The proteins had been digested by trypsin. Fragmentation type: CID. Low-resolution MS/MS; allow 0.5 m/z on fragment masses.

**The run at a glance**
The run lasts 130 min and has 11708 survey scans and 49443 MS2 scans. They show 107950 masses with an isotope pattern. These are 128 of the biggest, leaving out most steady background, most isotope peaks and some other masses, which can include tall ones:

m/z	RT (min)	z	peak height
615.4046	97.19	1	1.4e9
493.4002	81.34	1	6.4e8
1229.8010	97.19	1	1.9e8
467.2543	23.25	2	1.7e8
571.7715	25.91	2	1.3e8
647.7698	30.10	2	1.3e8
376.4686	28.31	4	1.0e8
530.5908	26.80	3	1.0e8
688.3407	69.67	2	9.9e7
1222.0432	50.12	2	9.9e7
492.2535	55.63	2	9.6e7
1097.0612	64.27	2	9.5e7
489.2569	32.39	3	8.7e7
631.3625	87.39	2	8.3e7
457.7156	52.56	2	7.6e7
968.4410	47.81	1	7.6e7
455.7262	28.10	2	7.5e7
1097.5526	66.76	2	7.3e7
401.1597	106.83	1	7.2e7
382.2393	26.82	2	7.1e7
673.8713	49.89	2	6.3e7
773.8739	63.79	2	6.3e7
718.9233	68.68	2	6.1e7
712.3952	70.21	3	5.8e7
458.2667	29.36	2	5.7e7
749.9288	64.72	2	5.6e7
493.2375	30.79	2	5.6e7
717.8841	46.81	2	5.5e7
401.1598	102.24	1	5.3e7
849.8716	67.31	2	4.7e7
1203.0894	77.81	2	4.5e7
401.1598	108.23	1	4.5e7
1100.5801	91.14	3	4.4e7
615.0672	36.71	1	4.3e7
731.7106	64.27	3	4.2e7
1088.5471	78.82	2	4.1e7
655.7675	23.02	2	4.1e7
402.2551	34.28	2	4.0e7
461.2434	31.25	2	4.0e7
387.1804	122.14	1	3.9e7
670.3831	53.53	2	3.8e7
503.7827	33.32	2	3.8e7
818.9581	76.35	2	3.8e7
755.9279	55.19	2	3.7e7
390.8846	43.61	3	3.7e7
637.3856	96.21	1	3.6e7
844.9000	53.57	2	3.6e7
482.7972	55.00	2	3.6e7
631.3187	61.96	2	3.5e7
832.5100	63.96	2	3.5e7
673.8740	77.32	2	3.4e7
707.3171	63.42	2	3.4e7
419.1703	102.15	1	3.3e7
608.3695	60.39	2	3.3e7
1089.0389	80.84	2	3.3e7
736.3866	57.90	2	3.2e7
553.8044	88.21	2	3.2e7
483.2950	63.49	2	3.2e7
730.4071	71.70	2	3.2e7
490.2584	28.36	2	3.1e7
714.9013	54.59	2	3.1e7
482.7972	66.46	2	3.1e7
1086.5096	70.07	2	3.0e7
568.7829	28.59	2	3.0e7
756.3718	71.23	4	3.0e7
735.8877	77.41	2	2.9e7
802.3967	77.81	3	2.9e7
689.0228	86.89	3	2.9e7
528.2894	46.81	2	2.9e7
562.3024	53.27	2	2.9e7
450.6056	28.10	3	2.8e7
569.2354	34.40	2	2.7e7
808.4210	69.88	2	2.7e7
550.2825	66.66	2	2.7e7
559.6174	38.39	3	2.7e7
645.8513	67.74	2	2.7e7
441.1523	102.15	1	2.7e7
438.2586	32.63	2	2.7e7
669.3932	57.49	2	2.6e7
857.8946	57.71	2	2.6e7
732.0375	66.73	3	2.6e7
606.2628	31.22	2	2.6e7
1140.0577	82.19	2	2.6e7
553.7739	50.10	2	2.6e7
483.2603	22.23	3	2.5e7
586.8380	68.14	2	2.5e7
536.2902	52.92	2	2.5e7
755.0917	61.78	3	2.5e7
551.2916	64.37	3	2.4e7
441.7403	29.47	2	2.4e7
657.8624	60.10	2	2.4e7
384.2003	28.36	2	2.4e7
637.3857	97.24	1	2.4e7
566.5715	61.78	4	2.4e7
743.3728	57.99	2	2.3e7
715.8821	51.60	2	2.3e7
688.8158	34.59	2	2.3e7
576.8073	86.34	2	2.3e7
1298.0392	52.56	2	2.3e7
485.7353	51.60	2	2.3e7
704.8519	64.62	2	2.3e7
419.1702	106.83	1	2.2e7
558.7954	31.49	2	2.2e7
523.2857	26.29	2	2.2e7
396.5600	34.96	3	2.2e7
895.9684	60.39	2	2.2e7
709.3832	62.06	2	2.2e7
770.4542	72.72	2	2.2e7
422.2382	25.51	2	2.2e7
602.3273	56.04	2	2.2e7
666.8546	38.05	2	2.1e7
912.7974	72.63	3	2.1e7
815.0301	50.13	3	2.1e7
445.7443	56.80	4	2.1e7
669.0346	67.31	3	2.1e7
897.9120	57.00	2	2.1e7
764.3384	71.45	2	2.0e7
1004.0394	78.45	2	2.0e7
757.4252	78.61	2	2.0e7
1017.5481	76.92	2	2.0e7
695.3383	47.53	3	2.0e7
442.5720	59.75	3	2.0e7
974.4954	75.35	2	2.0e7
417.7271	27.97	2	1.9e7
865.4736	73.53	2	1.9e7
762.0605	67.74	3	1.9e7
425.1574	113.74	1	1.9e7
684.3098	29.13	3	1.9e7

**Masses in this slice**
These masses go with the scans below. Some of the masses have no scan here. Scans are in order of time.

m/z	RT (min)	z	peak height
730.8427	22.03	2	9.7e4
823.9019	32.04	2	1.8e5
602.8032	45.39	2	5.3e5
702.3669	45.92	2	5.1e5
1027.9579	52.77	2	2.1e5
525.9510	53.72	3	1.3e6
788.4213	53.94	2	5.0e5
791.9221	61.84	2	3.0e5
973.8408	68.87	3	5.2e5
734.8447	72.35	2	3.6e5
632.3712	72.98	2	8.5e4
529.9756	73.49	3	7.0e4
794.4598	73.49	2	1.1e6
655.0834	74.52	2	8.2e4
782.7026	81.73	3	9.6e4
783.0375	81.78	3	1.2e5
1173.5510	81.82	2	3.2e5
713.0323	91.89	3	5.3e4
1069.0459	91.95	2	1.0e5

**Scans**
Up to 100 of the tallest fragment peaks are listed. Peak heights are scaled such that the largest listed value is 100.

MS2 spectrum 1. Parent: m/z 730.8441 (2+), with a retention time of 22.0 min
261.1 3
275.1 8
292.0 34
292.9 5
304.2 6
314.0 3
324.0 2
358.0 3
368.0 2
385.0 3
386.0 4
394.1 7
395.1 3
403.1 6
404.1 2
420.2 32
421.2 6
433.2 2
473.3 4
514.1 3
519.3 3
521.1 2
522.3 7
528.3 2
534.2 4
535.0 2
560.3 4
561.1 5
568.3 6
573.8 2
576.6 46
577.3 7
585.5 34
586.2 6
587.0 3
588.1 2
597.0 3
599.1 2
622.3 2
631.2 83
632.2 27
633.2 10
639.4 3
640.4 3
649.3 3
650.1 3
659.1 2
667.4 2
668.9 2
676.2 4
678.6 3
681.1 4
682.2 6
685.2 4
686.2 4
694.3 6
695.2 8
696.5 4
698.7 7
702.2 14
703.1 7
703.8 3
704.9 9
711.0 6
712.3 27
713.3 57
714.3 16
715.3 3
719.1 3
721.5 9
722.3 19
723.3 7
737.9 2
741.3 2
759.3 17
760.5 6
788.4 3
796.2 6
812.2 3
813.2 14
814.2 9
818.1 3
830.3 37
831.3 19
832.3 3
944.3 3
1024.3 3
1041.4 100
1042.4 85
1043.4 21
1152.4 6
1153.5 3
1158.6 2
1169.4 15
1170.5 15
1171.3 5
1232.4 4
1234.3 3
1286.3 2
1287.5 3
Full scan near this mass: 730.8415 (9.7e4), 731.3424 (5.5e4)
Match: YQQPNAQPTEER - 0.99
Explained peaks: y2 at 304.2, y3 at 433.2, y4 at 534.2, y6 at 759.3, y7 at 830.3, y8 at 944.3, y9 at 1041.4, y10 at 1169.4, y10²⁺ at 585.5, b2 at 292.0, b3 at 420.2, b6 at 702.2, y6-H2O at 741.3, b2-NH3 at 275.1, b3-NH3 at 403.1, b6-NH3 at 685.2, y5 or b5 at 631.2, b7-NH3 or y7-NH3 at 813.2, precursor-H2O²⁺ at 721.5, b3-NH3 isotope at 404.1, b3 isotope at 421.2, b6 isotope at 703.1, y6 isotope at 760.5, y7 isotope at 831.3

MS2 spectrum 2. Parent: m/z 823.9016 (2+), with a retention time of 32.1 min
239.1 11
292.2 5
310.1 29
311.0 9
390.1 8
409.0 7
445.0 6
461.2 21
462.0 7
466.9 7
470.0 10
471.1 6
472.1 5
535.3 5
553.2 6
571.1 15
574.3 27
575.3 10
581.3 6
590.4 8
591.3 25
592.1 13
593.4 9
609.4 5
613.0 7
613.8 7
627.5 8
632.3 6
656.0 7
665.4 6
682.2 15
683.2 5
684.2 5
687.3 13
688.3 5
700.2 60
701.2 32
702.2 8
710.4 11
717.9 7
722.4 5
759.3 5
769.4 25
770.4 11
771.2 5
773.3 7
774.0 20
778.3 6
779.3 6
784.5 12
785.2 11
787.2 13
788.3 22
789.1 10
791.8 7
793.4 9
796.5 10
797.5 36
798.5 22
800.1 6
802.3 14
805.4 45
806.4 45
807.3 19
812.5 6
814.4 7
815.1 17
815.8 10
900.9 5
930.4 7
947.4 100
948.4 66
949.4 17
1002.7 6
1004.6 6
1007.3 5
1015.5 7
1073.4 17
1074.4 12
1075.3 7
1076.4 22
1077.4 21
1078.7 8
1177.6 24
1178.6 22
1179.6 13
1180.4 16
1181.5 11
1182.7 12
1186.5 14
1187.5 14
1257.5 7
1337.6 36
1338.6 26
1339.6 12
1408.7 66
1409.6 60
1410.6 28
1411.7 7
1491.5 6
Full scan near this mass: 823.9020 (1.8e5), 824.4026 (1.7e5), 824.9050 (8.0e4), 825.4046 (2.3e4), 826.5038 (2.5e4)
Match: THAC[Carbamidomethyl]TEPYIIATNR - 0.99
Explained peaks: y3 at 390.1, y4 at 461.2, y5 at 574.3, y6 at 687.3, y8 at 947.4, y9 at 1076.4, y10 at 1177.6, y11 at 1337.6, y12 at 1408.7, y13²⁺ at 773.3, b2 at 239.1, b3 at 310.1, b4 at 470.0, b5 at 571.1, b6 at 700.2, b7 at 797.5, b9 at 1073.4, b10 at 1186.5, b11 at 1257.5, y8-NH3 at 930.4, b3-H2O at 292.2, b5-H2O at 553.2, b6-H2O at 682.2, precursor-H2O²⁺ at 815.1, y4 isotope at 462.0, y5 isotope at 575.3, y6 isotope at 688.3, b6 isotope at 701.2, b7 isotope at 798.5, y8 isotope at 948.4, b9 isotope at 1074.4, y10 isotope at 1178.6, y11 isotope at 1338.6, y12 isotope at 1409.6

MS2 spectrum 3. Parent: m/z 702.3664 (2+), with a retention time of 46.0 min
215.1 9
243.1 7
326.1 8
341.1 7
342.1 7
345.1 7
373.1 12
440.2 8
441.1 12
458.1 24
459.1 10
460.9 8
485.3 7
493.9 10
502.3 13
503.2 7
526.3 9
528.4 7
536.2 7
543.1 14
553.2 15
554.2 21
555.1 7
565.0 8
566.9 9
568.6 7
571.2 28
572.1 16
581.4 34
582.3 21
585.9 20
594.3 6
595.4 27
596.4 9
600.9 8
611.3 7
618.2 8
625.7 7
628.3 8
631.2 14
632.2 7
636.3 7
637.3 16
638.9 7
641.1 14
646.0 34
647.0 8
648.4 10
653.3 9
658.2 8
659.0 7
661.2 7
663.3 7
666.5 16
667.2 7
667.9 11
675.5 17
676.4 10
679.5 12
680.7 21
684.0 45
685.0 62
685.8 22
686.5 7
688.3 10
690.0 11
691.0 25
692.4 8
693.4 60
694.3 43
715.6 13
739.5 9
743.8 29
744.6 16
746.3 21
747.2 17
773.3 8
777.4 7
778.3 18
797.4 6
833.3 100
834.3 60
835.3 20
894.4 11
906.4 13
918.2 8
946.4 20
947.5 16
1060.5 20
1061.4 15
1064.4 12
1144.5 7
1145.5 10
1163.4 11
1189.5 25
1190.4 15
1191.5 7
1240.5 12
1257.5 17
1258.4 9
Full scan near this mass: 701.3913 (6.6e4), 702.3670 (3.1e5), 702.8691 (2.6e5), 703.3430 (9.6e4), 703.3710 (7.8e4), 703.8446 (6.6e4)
Match: ITENLSDEELIK - 0.99
Explained peaks: y3 at 373.1, y4 at 502.3, y5 at 631.2, y6 at 746.3, y7 at 833.3, y8 at 946.4, y9 at 1060.5, y10 at 1189.5, y10²⁺ at 595.4, y11²⁺ at 646.0, b2 at 215.1, b4 at 458.1, b5 at 571.2, b6 at 658.2, b7 at 773.3, b10 at 1144.5, b11 at 1257.5, y2-NH3 at 243.1, y4-NH3 at 485.3, b3-H2O at 326.1, b4-NH3 at 441.1, b5-H2O at 553.2, b5-NH3 at 554.2, b11-NH3 at 1240.5, a5 at 543.1, precursor-H2O²⁺ at 693.4, b4 isotope at 459.1, b5-NH3 isotope at 555.1, y5 isotope at 632.2, y7 isotope at 834.3, y8 isotope at 947.5, y9 isotope at 1061.4, y10 isotope at 1190.4, b11 isotope at 1258.4

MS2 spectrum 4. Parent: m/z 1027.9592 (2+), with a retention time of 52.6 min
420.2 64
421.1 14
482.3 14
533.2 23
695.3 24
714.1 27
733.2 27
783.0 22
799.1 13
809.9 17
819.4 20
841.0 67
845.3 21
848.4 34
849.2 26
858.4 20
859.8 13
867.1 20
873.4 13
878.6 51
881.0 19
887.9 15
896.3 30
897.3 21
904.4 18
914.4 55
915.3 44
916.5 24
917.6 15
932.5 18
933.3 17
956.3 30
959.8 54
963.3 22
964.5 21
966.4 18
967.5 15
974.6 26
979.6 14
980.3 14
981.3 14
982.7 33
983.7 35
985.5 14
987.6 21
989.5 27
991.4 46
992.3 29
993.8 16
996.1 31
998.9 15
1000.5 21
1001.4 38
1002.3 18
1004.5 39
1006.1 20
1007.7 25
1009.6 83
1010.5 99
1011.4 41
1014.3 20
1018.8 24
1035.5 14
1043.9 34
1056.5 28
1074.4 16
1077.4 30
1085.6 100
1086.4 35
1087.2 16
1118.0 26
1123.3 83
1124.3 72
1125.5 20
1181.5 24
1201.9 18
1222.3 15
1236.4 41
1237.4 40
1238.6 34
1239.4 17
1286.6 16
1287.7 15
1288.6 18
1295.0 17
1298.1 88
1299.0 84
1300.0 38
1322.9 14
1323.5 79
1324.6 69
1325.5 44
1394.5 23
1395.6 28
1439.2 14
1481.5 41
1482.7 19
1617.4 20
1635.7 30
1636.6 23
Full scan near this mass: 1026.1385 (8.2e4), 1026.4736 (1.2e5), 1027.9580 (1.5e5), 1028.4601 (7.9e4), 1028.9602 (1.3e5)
Match: Q[Deamidated]LDSESASLC[Carbamidomethyl]DDSLISADK - 0.98
Explained peaks: y4 at 420.2, y5 at 533.2, y7 at 733.2, y8 at 848.4, y9 at 963.3, y9²⁺ at 482.3, y10 at 1123.3, y11 at 1236.4, y12 at 1323.5, y13 at 1394.5, y14 at 1481.5, b15 at 1635.7, b7-H2O at 714.1, b10-H2O at 1074.4, precursor-H2O²⁺ at 1018.8, y4 isotope at 421.1, y10 isotope at 1124.3, y11 isotope at 1237.4, y12 isotope at 1324.6, y14 isotope at 1482.7, b15 isotope at 1636.6

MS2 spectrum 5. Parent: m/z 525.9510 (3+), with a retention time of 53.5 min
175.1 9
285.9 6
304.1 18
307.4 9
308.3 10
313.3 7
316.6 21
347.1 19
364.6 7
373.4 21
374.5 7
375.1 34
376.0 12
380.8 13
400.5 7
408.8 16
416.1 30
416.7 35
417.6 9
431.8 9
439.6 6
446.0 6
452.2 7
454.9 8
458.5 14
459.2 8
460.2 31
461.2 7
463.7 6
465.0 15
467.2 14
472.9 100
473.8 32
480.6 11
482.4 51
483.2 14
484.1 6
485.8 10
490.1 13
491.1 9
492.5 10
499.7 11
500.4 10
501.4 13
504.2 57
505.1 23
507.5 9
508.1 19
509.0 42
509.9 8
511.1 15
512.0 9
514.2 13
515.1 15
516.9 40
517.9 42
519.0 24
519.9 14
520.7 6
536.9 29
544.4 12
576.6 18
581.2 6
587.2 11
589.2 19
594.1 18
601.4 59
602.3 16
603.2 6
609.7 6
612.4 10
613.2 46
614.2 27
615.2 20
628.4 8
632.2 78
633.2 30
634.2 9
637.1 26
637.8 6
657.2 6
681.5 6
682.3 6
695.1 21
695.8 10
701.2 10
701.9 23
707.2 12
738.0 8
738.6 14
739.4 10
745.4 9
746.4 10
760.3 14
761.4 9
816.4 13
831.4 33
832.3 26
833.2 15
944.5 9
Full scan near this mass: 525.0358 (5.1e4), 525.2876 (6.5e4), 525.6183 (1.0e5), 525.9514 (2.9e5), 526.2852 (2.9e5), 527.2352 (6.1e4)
Match: KEELIFALQEAER - 0.99
Explained peaks: y1 at 175.1, y2 at 304.1, y3 at 375.1, y4 at 504.2, y5 at 632.2, y6 at 745.4, y7 at 816.4, y7²⁺ at 408.8, y8²⁺ at 482.4, b5 at 613.2, b6 at 760.3, b6²⁺ at 380.8, b7 at 831.4, b7²⁺ at 416.7, b8 at 944.5, b8²⁺ at 472.9, b9²⁺ at 536.9, b10²⁺ at 601.4, b8-H2O²⁺ at 463.7, y3 isotope at 376.0, y4 isotope at 505.1, y5 isotope at 633.2, b6 isotope at 761.4

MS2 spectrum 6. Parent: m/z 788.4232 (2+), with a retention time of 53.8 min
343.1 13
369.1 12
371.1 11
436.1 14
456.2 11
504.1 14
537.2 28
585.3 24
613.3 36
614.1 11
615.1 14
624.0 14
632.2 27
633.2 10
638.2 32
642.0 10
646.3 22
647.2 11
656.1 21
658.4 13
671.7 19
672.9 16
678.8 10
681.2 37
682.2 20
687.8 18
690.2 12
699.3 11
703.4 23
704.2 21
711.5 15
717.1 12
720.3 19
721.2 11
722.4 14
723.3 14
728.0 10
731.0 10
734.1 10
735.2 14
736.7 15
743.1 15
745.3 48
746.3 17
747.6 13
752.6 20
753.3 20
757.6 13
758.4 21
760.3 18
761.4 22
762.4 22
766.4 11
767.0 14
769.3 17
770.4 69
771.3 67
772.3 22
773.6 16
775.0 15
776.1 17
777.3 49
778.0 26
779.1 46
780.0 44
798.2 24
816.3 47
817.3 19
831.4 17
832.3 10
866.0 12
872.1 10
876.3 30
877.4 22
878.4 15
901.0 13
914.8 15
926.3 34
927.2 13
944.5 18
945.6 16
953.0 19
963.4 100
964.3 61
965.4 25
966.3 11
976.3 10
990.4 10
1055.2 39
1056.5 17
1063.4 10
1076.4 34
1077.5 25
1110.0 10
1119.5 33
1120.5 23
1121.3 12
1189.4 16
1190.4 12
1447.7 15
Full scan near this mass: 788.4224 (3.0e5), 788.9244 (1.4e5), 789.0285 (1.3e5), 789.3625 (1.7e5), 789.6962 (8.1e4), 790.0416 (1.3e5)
Same neutral mass as scan 5, in a different charge state and at about the same time. Shared peaks include scan 5's b5, b6, b7, b8, y4, y5, y6 and y7.
Match: KEELIFALQEAER - 0.99
Explained peaks: y4 at 504.1, y5 at 632.2, y6 at 745.3, y7 at 816.3, y8 at 963.4, y9 at 1076.4, y12 at 1447.7, b5 at 613.3, b6 at 760.3, b7 at 831.4, b8 at 944.5, b3-H2O at 369.1, a5 at 585.3, precursor-H2O²⁺ at 779.1, b5 isotope at 614.1, y5 isotope at 633.2, y6 isotope at 746.3, y7 isotope at 817.3, b7 isotope at 832.3, y8 isotope at 964.3, y9 isotope at 1077.5

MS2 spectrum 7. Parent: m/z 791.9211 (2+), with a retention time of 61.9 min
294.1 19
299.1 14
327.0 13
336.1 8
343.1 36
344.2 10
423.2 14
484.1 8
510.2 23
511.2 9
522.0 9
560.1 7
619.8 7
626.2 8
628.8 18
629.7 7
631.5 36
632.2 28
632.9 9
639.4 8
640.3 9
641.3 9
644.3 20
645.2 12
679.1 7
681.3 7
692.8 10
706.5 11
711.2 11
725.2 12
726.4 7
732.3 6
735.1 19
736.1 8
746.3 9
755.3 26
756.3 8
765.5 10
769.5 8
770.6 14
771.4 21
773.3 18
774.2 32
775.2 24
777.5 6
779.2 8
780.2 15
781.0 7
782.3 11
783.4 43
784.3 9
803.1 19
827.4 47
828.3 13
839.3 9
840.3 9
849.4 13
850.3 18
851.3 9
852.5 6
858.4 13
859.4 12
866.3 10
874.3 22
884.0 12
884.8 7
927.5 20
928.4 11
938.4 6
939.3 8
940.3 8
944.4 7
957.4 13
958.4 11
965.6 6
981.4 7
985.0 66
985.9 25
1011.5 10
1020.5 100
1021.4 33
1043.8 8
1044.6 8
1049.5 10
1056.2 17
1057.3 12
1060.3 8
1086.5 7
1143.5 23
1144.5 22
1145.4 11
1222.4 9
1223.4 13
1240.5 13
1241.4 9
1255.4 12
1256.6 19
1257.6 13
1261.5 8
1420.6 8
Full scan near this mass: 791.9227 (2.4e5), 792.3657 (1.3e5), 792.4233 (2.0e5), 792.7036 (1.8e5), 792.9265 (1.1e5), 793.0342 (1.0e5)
Match: YYIGEVDVSTIPVK - 0.99
Explained peaks: y3 at 343.1, y6 at 644.3, y8 at 858.4, y9 at 957.4, y10 at 1086.5, y11 at 1143.5, y12 at 1256.6, y12²⁺ at 628.8, b2 at 327.0, b6 at 725.2, b8 at 939.3, b11 at 1240.5, y12-H2O²⁺ at 619.8, b11-H2O at 1222.4, a2 at 299.1, b11 isotope at 1241.4, y12 isotope at 1257.6

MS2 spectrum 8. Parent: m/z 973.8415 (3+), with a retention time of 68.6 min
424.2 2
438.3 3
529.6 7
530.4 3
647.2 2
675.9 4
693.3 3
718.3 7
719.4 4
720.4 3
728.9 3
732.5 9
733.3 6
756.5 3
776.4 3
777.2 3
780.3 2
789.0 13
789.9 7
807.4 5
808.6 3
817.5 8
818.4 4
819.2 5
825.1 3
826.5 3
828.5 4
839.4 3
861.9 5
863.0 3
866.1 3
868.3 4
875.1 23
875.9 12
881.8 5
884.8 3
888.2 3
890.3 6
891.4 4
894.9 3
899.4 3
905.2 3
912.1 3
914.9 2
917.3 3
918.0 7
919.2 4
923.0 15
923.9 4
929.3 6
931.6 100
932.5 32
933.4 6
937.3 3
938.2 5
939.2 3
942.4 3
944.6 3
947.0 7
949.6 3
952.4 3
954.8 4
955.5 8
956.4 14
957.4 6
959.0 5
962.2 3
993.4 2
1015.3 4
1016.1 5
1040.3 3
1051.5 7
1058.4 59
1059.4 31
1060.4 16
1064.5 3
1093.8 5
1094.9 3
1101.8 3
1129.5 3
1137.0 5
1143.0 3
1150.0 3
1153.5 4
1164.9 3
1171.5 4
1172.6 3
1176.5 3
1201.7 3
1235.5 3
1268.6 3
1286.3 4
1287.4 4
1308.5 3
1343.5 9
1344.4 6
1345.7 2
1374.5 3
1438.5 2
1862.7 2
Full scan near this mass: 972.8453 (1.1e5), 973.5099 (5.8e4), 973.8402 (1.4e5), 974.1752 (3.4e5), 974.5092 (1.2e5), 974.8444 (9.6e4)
Match: NRIPIVNPSTEEIIGDIPAATAEDVER - 0.99
Explained peaks: y5 at 647.2, y6 at 718.3, y7 at 819.2, y8 at 890.3, y10 at 1058.4, y11 at 1171.5, y13 at 1343.5, y14²⁺ at 728.9, b6 at 693.3, b7 at 807.4, b13²⁺ at 732.5, b14²⁺ at 789.0, b15²⁺ at 817.5, b16²⁺ at 875.1, b17²⁺ at 931.6, b22²⁺ at 1137.0, b23²⁺ at 1201.7, y11-H2O at 1153.5, y18-NH3²⁺ or y18-H2O²⁺ at 956.4, y6 isotope at 719.4, y8 isotope at 891.4, y10 isotope at 1059.4, y11 isotope at 1172.6, y13 isotope at 1344.4

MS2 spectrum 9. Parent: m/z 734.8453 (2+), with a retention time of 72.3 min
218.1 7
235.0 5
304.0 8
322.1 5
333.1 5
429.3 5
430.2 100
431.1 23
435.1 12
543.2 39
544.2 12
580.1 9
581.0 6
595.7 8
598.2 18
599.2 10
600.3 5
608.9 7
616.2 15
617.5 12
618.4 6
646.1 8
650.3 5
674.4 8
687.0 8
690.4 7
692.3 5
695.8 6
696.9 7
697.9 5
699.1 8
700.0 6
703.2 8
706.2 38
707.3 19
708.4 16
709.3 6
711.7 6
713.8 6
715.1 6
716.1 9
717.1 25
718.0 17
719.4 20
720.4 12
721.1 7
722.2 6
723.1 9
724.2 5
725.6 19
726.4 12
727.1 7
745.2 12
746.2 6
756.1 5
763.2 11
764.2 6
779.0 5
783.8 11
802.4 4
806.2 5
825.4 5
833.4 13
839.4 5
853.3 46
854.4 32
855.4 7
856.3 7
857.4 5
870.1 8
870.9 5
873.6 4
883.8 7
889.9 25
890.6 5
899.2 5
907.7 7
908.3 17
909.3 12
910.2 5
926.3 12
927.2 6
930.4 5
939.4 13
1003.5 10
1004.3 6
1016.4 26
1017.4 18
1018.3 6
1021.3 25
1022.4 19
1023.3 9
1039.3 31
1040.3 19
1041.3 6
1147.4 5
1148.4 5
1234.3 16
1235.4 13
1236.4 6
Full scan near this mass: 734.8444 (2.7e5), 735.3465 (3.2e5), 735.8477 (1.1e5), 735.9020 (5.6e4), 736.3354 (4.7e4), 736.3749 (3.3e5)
Match: SFSMYFYLPDAK - 0.99
Explained peaks: y2 at 218.1, y3 at 333.1, y4 at 430.2, y5 at 543.2, y6 at 706.2, y7 at 853.3, y8 at 1016.4, y9 at 1147.4, y10 at 1234.3, b2 at 235.0, b3 at 322.1, b5 at 616.2, b6 at 763.2, b7 at 926.3, b8 at 1039.3, b3-H2O at 304.0, b4-H2O at 435.1, b5-H2O at 598.2, b6-H2O at 745.2, b7-H2O at 908.3, b8-H2O at 1021.3, precursor-H2O²⁺ at 725.6, y4 isotope at 431.1, y5 isotope at 544.2, y6 isotope at 707.3, b6-H2O isotope at 746.2, b6 isotope at 764.2, y7 isotope at 854.4, b7-H2O isotope at 909.3, b7 isotope at 927.2, y8 isotope at 1017.4, b8-H2O isotope at 1022.4, b8 isotope at 1040.3, y9 isotope at 1148.4, y10 isotope at 1235.4

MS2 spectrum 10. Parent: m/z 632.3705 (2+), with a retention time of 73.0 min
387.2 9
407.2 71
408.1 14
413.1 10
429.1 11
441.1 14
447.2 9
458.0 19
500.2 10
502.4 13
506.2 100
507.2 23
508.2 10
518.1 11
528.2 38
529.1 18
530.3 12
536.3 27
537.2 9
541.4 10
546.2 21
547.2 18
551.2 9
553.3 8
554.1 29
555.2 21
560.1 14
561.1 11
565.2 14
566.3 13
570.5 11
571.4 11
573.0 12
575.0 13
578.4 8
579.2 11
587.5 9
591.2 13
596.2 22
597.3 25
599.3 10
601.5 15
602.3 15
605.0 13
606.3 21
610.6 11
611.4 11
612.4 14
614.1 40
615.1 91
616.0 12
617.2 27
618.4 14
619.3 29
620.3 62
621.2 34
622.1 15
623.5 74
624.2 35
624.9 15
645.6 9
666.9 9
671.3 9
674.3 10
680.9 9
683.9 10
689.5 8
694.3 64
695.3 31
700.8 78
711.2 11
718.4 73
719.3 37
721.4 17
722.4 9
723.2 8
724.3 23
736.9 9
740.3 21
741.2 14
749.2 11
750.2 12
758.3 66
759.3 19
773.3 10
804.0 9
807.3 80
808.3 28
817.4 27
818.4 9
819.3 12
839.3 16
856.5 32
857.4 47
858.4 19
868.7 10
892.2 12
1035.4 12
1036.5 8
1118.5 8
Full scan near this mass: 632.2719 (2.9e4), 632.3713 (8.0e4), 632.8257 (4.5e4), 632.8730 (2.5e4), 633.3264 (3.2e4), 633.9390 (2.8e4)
Match: EGFLVVLVPYK - 0.99
Explained peaks: y3 at 407.2, y4 at 506.2, y5 at 619.3, y6 at 718.4, y7 at 817.4, b4 at 447.2, b5 at 546.2, b7 at 758.3, b8 at 857.4, y5-NH3 at 602.3, b4-H2O at 429.1, b5-H2O at 528.2, b7-H2O at 740.3, precursor-H2O²⁺ at 623.5, precursor-NH3²⁺ at 624.2, y3 isotope at 408.1, y4 isotope at 507.2, b5-H2O isotope at 529.1, y6 isotope at 719.3, b7 isotope at 759.3, y7 isotope at 818.4, b8 isotope at 858.4

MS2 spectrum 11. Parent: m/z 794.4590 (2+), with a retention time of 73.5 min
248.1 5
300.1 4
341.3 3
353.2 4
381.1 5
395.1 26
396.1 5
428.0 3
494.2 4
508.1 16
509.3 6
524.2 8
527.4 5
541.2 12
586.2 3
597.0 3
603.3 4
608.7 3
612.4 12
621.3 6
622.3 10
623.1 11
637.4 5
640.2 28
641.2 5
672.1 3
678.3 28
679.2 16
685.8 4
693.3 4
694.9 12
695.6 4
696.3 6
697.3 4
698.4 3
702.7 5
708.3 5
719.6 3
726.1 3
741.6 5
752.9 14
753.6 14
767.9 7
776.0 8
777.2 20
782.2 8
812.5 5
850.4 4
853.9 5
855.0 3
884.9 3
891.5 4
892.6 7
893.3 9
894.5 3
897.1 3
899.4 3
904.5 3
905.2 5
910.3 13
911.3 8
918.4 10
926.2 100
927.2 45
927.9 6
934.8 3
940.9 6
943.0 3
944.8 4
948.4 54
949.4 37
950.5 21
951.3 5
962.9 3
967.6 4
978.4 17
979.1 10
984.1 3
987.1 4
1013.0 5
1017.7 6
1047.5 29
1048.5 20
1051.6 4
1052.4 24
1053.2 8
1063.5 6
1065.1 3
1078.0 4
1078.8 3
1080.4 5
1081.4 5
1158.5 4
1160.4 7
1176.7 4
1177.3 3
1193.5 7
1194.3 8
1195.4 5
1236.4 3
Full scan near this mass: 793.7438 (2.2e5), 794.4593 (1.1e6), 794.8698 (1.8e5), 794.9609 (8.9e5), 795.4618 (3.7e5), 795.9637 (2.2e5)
Match: LADQLVGNVGLIFTK - 0.99
Explained peaks: y2 at 248.1, y3 at 395.1, y4 at 508.1, y5 at 621.3, y6 at 678.3, y8 at 891.5, y9 at 948.4, y10 at 1047.5, b3 at 300.1, b4 at 428.0, b5 at 541.2, b6 at 640.2, b7 at 697.3, b9 at 910.3, b11 at 1080.4, b12 at 1193.5, y5-H2O at 603.3, b6-H2O at 622.3, b6-NH3 at 623.1, b9-NH3 at 893.3, b11-NH3 at 1063.5, y3 isotope at 396.1, y4 isotope at 509.3, b6 isotope at 641.2, b9-NH3 isotope at 894.5, b9 isotope at 911.3, y9 isotope at 949.4, y10 isotope at 1048.5

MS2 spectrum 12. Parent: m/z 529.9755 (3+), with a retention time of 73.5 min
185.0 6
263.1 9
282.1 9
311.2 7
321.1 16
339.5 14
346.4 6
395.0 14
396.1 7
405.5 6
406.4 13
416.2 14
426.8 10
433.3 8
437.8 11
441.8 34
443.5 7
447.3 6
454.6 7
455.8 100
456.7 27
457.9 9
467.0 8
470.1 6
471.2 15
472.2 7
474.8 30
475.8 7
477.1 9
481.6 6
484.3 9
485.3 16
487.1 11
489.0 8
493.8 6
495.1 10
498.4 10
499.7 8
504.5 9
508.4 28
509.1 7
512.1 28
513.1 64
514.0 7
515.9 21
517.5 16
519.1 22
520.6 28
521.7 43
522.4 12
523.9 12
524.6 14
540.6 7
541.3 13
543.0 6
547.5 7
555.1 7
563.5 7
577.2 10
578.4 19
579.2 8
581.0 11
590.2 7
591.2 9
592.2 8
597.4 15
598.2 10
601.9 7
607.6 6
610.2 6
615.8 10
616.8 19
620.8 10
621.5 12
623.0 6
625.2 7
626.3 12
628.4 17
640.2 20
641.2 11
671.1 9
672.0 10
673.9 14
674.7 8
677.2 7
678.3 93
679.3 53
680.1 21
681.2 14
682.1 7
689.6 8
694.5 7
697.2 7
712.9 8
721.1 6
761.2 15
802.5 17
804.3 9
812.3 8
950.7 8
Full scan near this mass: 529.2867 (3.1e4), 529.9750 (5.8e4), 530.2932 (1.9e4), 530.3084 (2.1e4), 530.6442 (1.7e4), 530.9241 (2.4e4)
Same neutral mass as scan 11, at another charge and at about the same time. The peaks in common include that scan's b5, b6, b7, y3, y4 and y6.
Match: LADQLVGNVGLIFTK - 0.99
Explained peaks: y3 at 395.0, y4 at 508.4, y6 at 678.3, y9²⁺ at 474.8, y11²⁺ at 581.0, b2 at 185.0, b5 at 541.3, b6 at 640.2, b7 at 697.2, b8²⁺ at 406.4, b9²⁺ at 455.8, b10²⁺ at 484.3, b12²⁺ at 597.4, b13²⁺ at 671.1, b3-H2O at 282.1, b6 isotope at 641.2, y6 isotope at 679.3

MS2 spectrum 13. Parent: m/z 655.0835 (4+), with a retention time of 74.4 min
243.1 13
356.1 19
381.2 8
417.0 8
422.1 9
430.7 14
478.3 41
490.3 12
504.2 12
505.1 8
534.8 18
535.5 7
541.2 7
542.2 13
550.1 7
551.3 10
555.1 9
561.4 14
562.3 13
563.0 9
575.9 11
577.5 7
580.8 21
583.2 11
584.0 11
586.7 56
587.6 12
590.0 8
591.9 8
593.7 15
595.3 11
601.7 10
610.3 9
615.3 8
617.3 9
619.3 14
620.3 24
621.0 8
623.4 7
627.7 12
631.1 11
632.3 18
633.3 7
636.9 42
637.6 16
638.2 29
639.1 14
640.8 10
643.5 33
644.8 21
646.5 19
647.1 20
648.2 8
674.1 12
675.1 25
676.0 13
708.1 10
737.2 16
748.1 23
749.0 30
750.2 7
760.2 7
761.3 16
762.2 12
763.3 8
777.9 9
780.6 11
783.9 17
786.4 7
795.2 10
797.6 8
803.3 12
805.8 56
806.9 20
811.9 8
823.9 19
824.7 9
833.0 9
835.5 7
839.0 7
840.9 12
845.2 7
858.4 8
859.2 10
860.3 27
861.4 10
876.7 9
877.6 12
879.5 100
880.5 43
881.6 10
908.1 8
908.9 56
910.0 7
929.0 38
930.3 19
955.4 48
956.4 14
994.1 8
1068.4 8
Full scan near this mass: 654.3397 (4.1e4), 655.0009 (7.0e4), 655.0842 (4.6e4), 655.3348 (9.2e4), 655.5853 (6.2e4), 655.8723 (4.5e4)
Match: LKENFEVFDFELTKEDMELIK - 0.99
Explained peaks: y10²⁺ at 610.3, y13²⁺ at 805.8, y14²⁺ at 879.5, y14³⁺ at 586.7, y15²⁺ at 929.0, y20³⁺ at 835.5, b5 at 632.3, b6 at 761.3, b6²⁺ at 381.2, b7 at 860.3, b8²⁺ at 504.2, b4²⁺ or y2-NH3 at 243.1, y6 or y12²⁺ at 748.1, b7 isotope at 861.4

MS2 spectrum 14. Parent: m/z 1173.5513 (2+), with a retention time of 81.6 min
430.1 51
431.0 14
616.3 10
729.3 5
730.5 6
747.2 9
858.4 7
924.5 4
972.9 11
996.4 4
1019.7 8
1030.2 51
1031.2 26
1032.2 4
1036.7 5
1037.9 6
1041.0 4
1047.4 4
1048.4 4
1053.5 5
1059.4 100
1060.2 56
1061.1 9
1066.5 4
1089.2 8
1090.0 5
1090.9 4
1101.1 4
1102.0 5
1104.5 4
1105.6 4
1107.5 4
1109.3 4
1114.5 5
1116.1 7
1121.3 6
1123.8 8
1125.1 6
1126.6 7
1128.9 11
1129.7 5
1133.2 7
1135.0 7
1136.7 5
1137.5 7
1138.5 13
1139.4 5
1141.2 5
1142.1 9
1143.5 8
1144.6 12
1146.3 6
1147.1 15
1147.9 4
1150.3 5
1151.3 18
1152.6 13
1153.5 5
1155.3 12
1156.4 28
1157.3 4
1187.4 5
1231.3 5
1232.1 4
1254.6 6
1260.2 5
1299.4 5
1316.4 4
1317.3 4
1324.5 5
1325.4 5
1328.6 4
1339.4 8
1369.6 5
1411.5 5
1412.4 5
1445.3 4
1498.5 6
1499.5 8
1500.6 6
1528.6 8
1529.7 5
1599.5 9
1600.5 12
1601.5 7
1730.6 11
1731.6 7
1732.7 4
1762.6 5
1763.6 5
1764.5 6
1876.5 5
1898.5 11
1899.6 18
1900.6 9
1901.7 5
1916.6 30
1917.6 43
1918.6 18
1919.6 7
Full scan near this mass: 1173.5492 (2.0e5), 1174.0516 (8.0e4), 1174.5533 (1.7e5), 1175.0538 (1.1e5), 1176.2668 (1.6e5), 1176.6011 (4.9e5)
Match: AGDQVLYTSSFFGDELWPADK - 0.99
Explained peaks: y4 at 430.1, y5 at 616.3, y7 at 858.4, y9 at 1030.2, y11 at 1324.5, y12 at 1411.5, y13 at 1498.5, y15 at 1762.6, y20²⁺ at 1138.5, b7 at 747.2, b12 at 1316.4, b16 at 1730.6, b17 at 1916.6, y20-H2O²⁺ at 1128.9, b11-H2O at 1151.3, b12-NH3 at 1299.4, b15-NH3 at 1600.5, b17-H2O at 1898.5, b17-NH3 at 1899.6, y14 or b15-H2O at 1599.5, y4 isotope at 431.0, y9 isotope at 1031.2, y12 isotope at 1412.4, b15-NH3 isotope at 1601.5, b16 isotope at 1731.6, y15 isotope at 1763.6, b17-NH3 isotope at 1900.6, b17 isotope at 1917.6

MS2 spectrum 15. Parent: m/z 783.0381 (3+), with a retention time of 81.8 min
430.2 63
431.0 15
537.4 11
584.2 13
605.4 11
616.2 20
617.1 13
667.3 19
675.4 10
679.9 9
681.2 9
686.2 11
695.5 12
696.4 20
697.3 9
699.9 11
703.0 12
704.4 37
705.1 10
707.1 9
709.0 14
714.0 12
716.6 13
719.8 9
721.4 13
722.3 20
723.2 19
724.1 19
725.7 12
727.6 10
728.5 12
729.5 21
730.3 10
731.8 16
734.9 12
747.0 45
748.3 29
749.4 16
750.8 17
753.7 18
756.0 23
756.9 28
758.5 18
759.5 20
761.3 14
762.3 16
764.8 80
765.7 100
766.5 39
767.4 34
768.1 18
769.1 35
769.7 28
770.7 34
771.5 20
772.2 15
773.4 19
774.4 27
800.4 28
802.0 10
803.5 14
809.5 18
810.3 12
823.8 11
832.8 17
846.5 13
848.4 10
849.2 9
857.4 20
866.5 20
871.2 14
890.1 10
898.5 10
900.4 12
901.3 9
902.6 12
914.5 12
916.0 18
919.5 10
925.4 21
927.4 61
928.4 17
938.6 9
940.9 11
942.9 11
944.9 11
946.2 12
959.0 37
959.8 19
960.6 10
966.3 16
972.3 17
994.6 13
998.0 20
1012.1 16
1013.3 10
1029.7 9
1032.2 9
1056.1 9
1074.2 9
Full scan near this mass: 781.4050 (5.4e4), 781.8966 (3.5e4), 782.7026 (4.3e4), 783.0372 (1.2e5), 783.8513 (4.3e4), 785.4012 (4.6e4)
Match: AGDQVLYTSSFFGDELWPADK at M+1 - 0.50; else other - 0.50
Explained peaks: y4 at 430.2, y5 at 616.2, y16²⁺ at 938.6, b6 at 584.2, b8 at 848.4, b15²⁺ at 809.5, b17²⁺ at 959.0, y14²⁺ or b15-H2O²⁺ at 800.4, y4 isotope at 431.0

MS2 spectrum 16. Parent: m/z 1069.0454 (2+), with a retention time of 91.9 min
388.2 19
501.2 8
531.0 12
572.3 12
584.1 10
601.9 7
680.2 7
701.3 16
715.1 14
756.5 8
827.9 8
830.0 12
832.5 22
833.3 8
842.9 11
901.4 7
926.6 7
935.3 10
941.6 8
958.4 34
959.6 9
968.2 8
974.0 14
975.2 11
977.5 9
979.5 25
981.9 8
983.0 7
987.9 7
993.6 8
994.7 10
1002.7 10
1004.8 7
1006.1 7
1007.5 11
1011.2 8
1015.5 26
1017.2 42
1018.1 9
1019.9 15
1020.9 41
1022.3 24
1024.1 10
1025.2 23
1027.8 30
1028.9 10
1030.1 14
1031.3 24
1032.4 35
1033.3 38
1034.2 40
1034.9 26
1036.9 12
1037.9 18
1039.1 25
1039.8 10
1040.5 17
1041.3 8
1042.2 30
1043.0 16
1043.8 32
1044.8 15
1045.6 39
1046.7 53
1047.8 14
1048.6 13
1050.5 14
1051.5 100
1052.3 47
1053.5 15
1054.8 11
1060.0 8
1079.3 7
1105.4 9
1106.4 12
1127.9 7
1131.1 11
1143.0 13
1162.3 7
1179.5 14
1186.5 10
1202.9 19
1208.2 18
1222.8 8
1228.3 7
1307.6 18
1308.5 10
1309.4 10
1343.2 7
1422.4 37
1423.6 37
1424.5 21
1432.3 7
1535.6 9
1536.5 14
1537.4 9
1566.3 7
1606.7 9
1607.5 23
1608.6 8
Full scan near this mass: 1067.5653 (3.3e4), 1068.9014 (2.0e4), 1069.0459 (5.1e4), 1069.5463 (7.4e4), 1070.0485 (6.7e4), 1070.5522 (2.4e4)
Match: SSLGWAIDSDFGSLEALIQK - 0.99
Explained peaks: y3 at 388.2, y4 at 501.2, y5 at 572.3, y6 at 701.3, y8 at 901.4, y9 at 958.4, y10 at 1105.4, y12 at 1307.6, y13 at 1422.4, y14 at 1535.6, y15 at 1606.7, y18²⁺ at 981.9, b5 at 531.0, b7 at 715.1, b10 at 1032.4, b11 at 1179.5, b6-H2O at 584.1, precursor-H2O²⁺ at 1060.0, y12 isotope at 1308.5, y13 isotope at 1423.6

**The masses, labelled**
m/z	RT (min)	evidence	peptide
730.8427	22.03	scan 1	YQQPNAQPTEER
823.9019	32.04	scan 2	THAC[Carbamidomethyl]TEPYIIATNR
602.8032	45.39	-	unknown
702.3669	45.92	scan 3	ITENLSDEELIK
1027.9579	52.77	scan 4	Q[Deamidated]LDSESASLC[Carbamidomethyl]DDSLISADK
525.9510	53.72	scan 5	KEELIFALQEAER
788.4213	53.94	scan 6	KEELIFALQEAER
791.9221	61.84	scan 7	YYIGEVDVSTIPVK
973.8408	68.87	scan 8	NRIPIVNPSTEEIIGDIPAATAEDVER
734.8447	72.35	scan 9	SFSMYFYLPDAK
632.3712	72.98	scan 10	EGFLVVLVPYK
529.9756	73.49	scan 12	LADQLVGNVGLIFTK
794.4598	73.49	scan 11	LADQLVGNVGLIFTK
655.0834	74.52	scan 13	LKENFEVFDFELTKEDMELIK
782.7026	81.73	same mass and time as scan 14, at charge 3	AGDQVLYTSSFFGDELWPADK
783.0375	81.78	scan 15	AGDQVLYTSSFFGDELWPADK at M+1 (uncertain)
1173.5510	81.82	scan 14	AGDQVLYTSSFFGDELWPADK
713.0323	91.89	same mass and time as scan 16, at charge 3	SSLGWAIDSDFGSLEALIQK
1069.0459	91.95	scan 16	SSLGWAIDSDFGSLEALIQK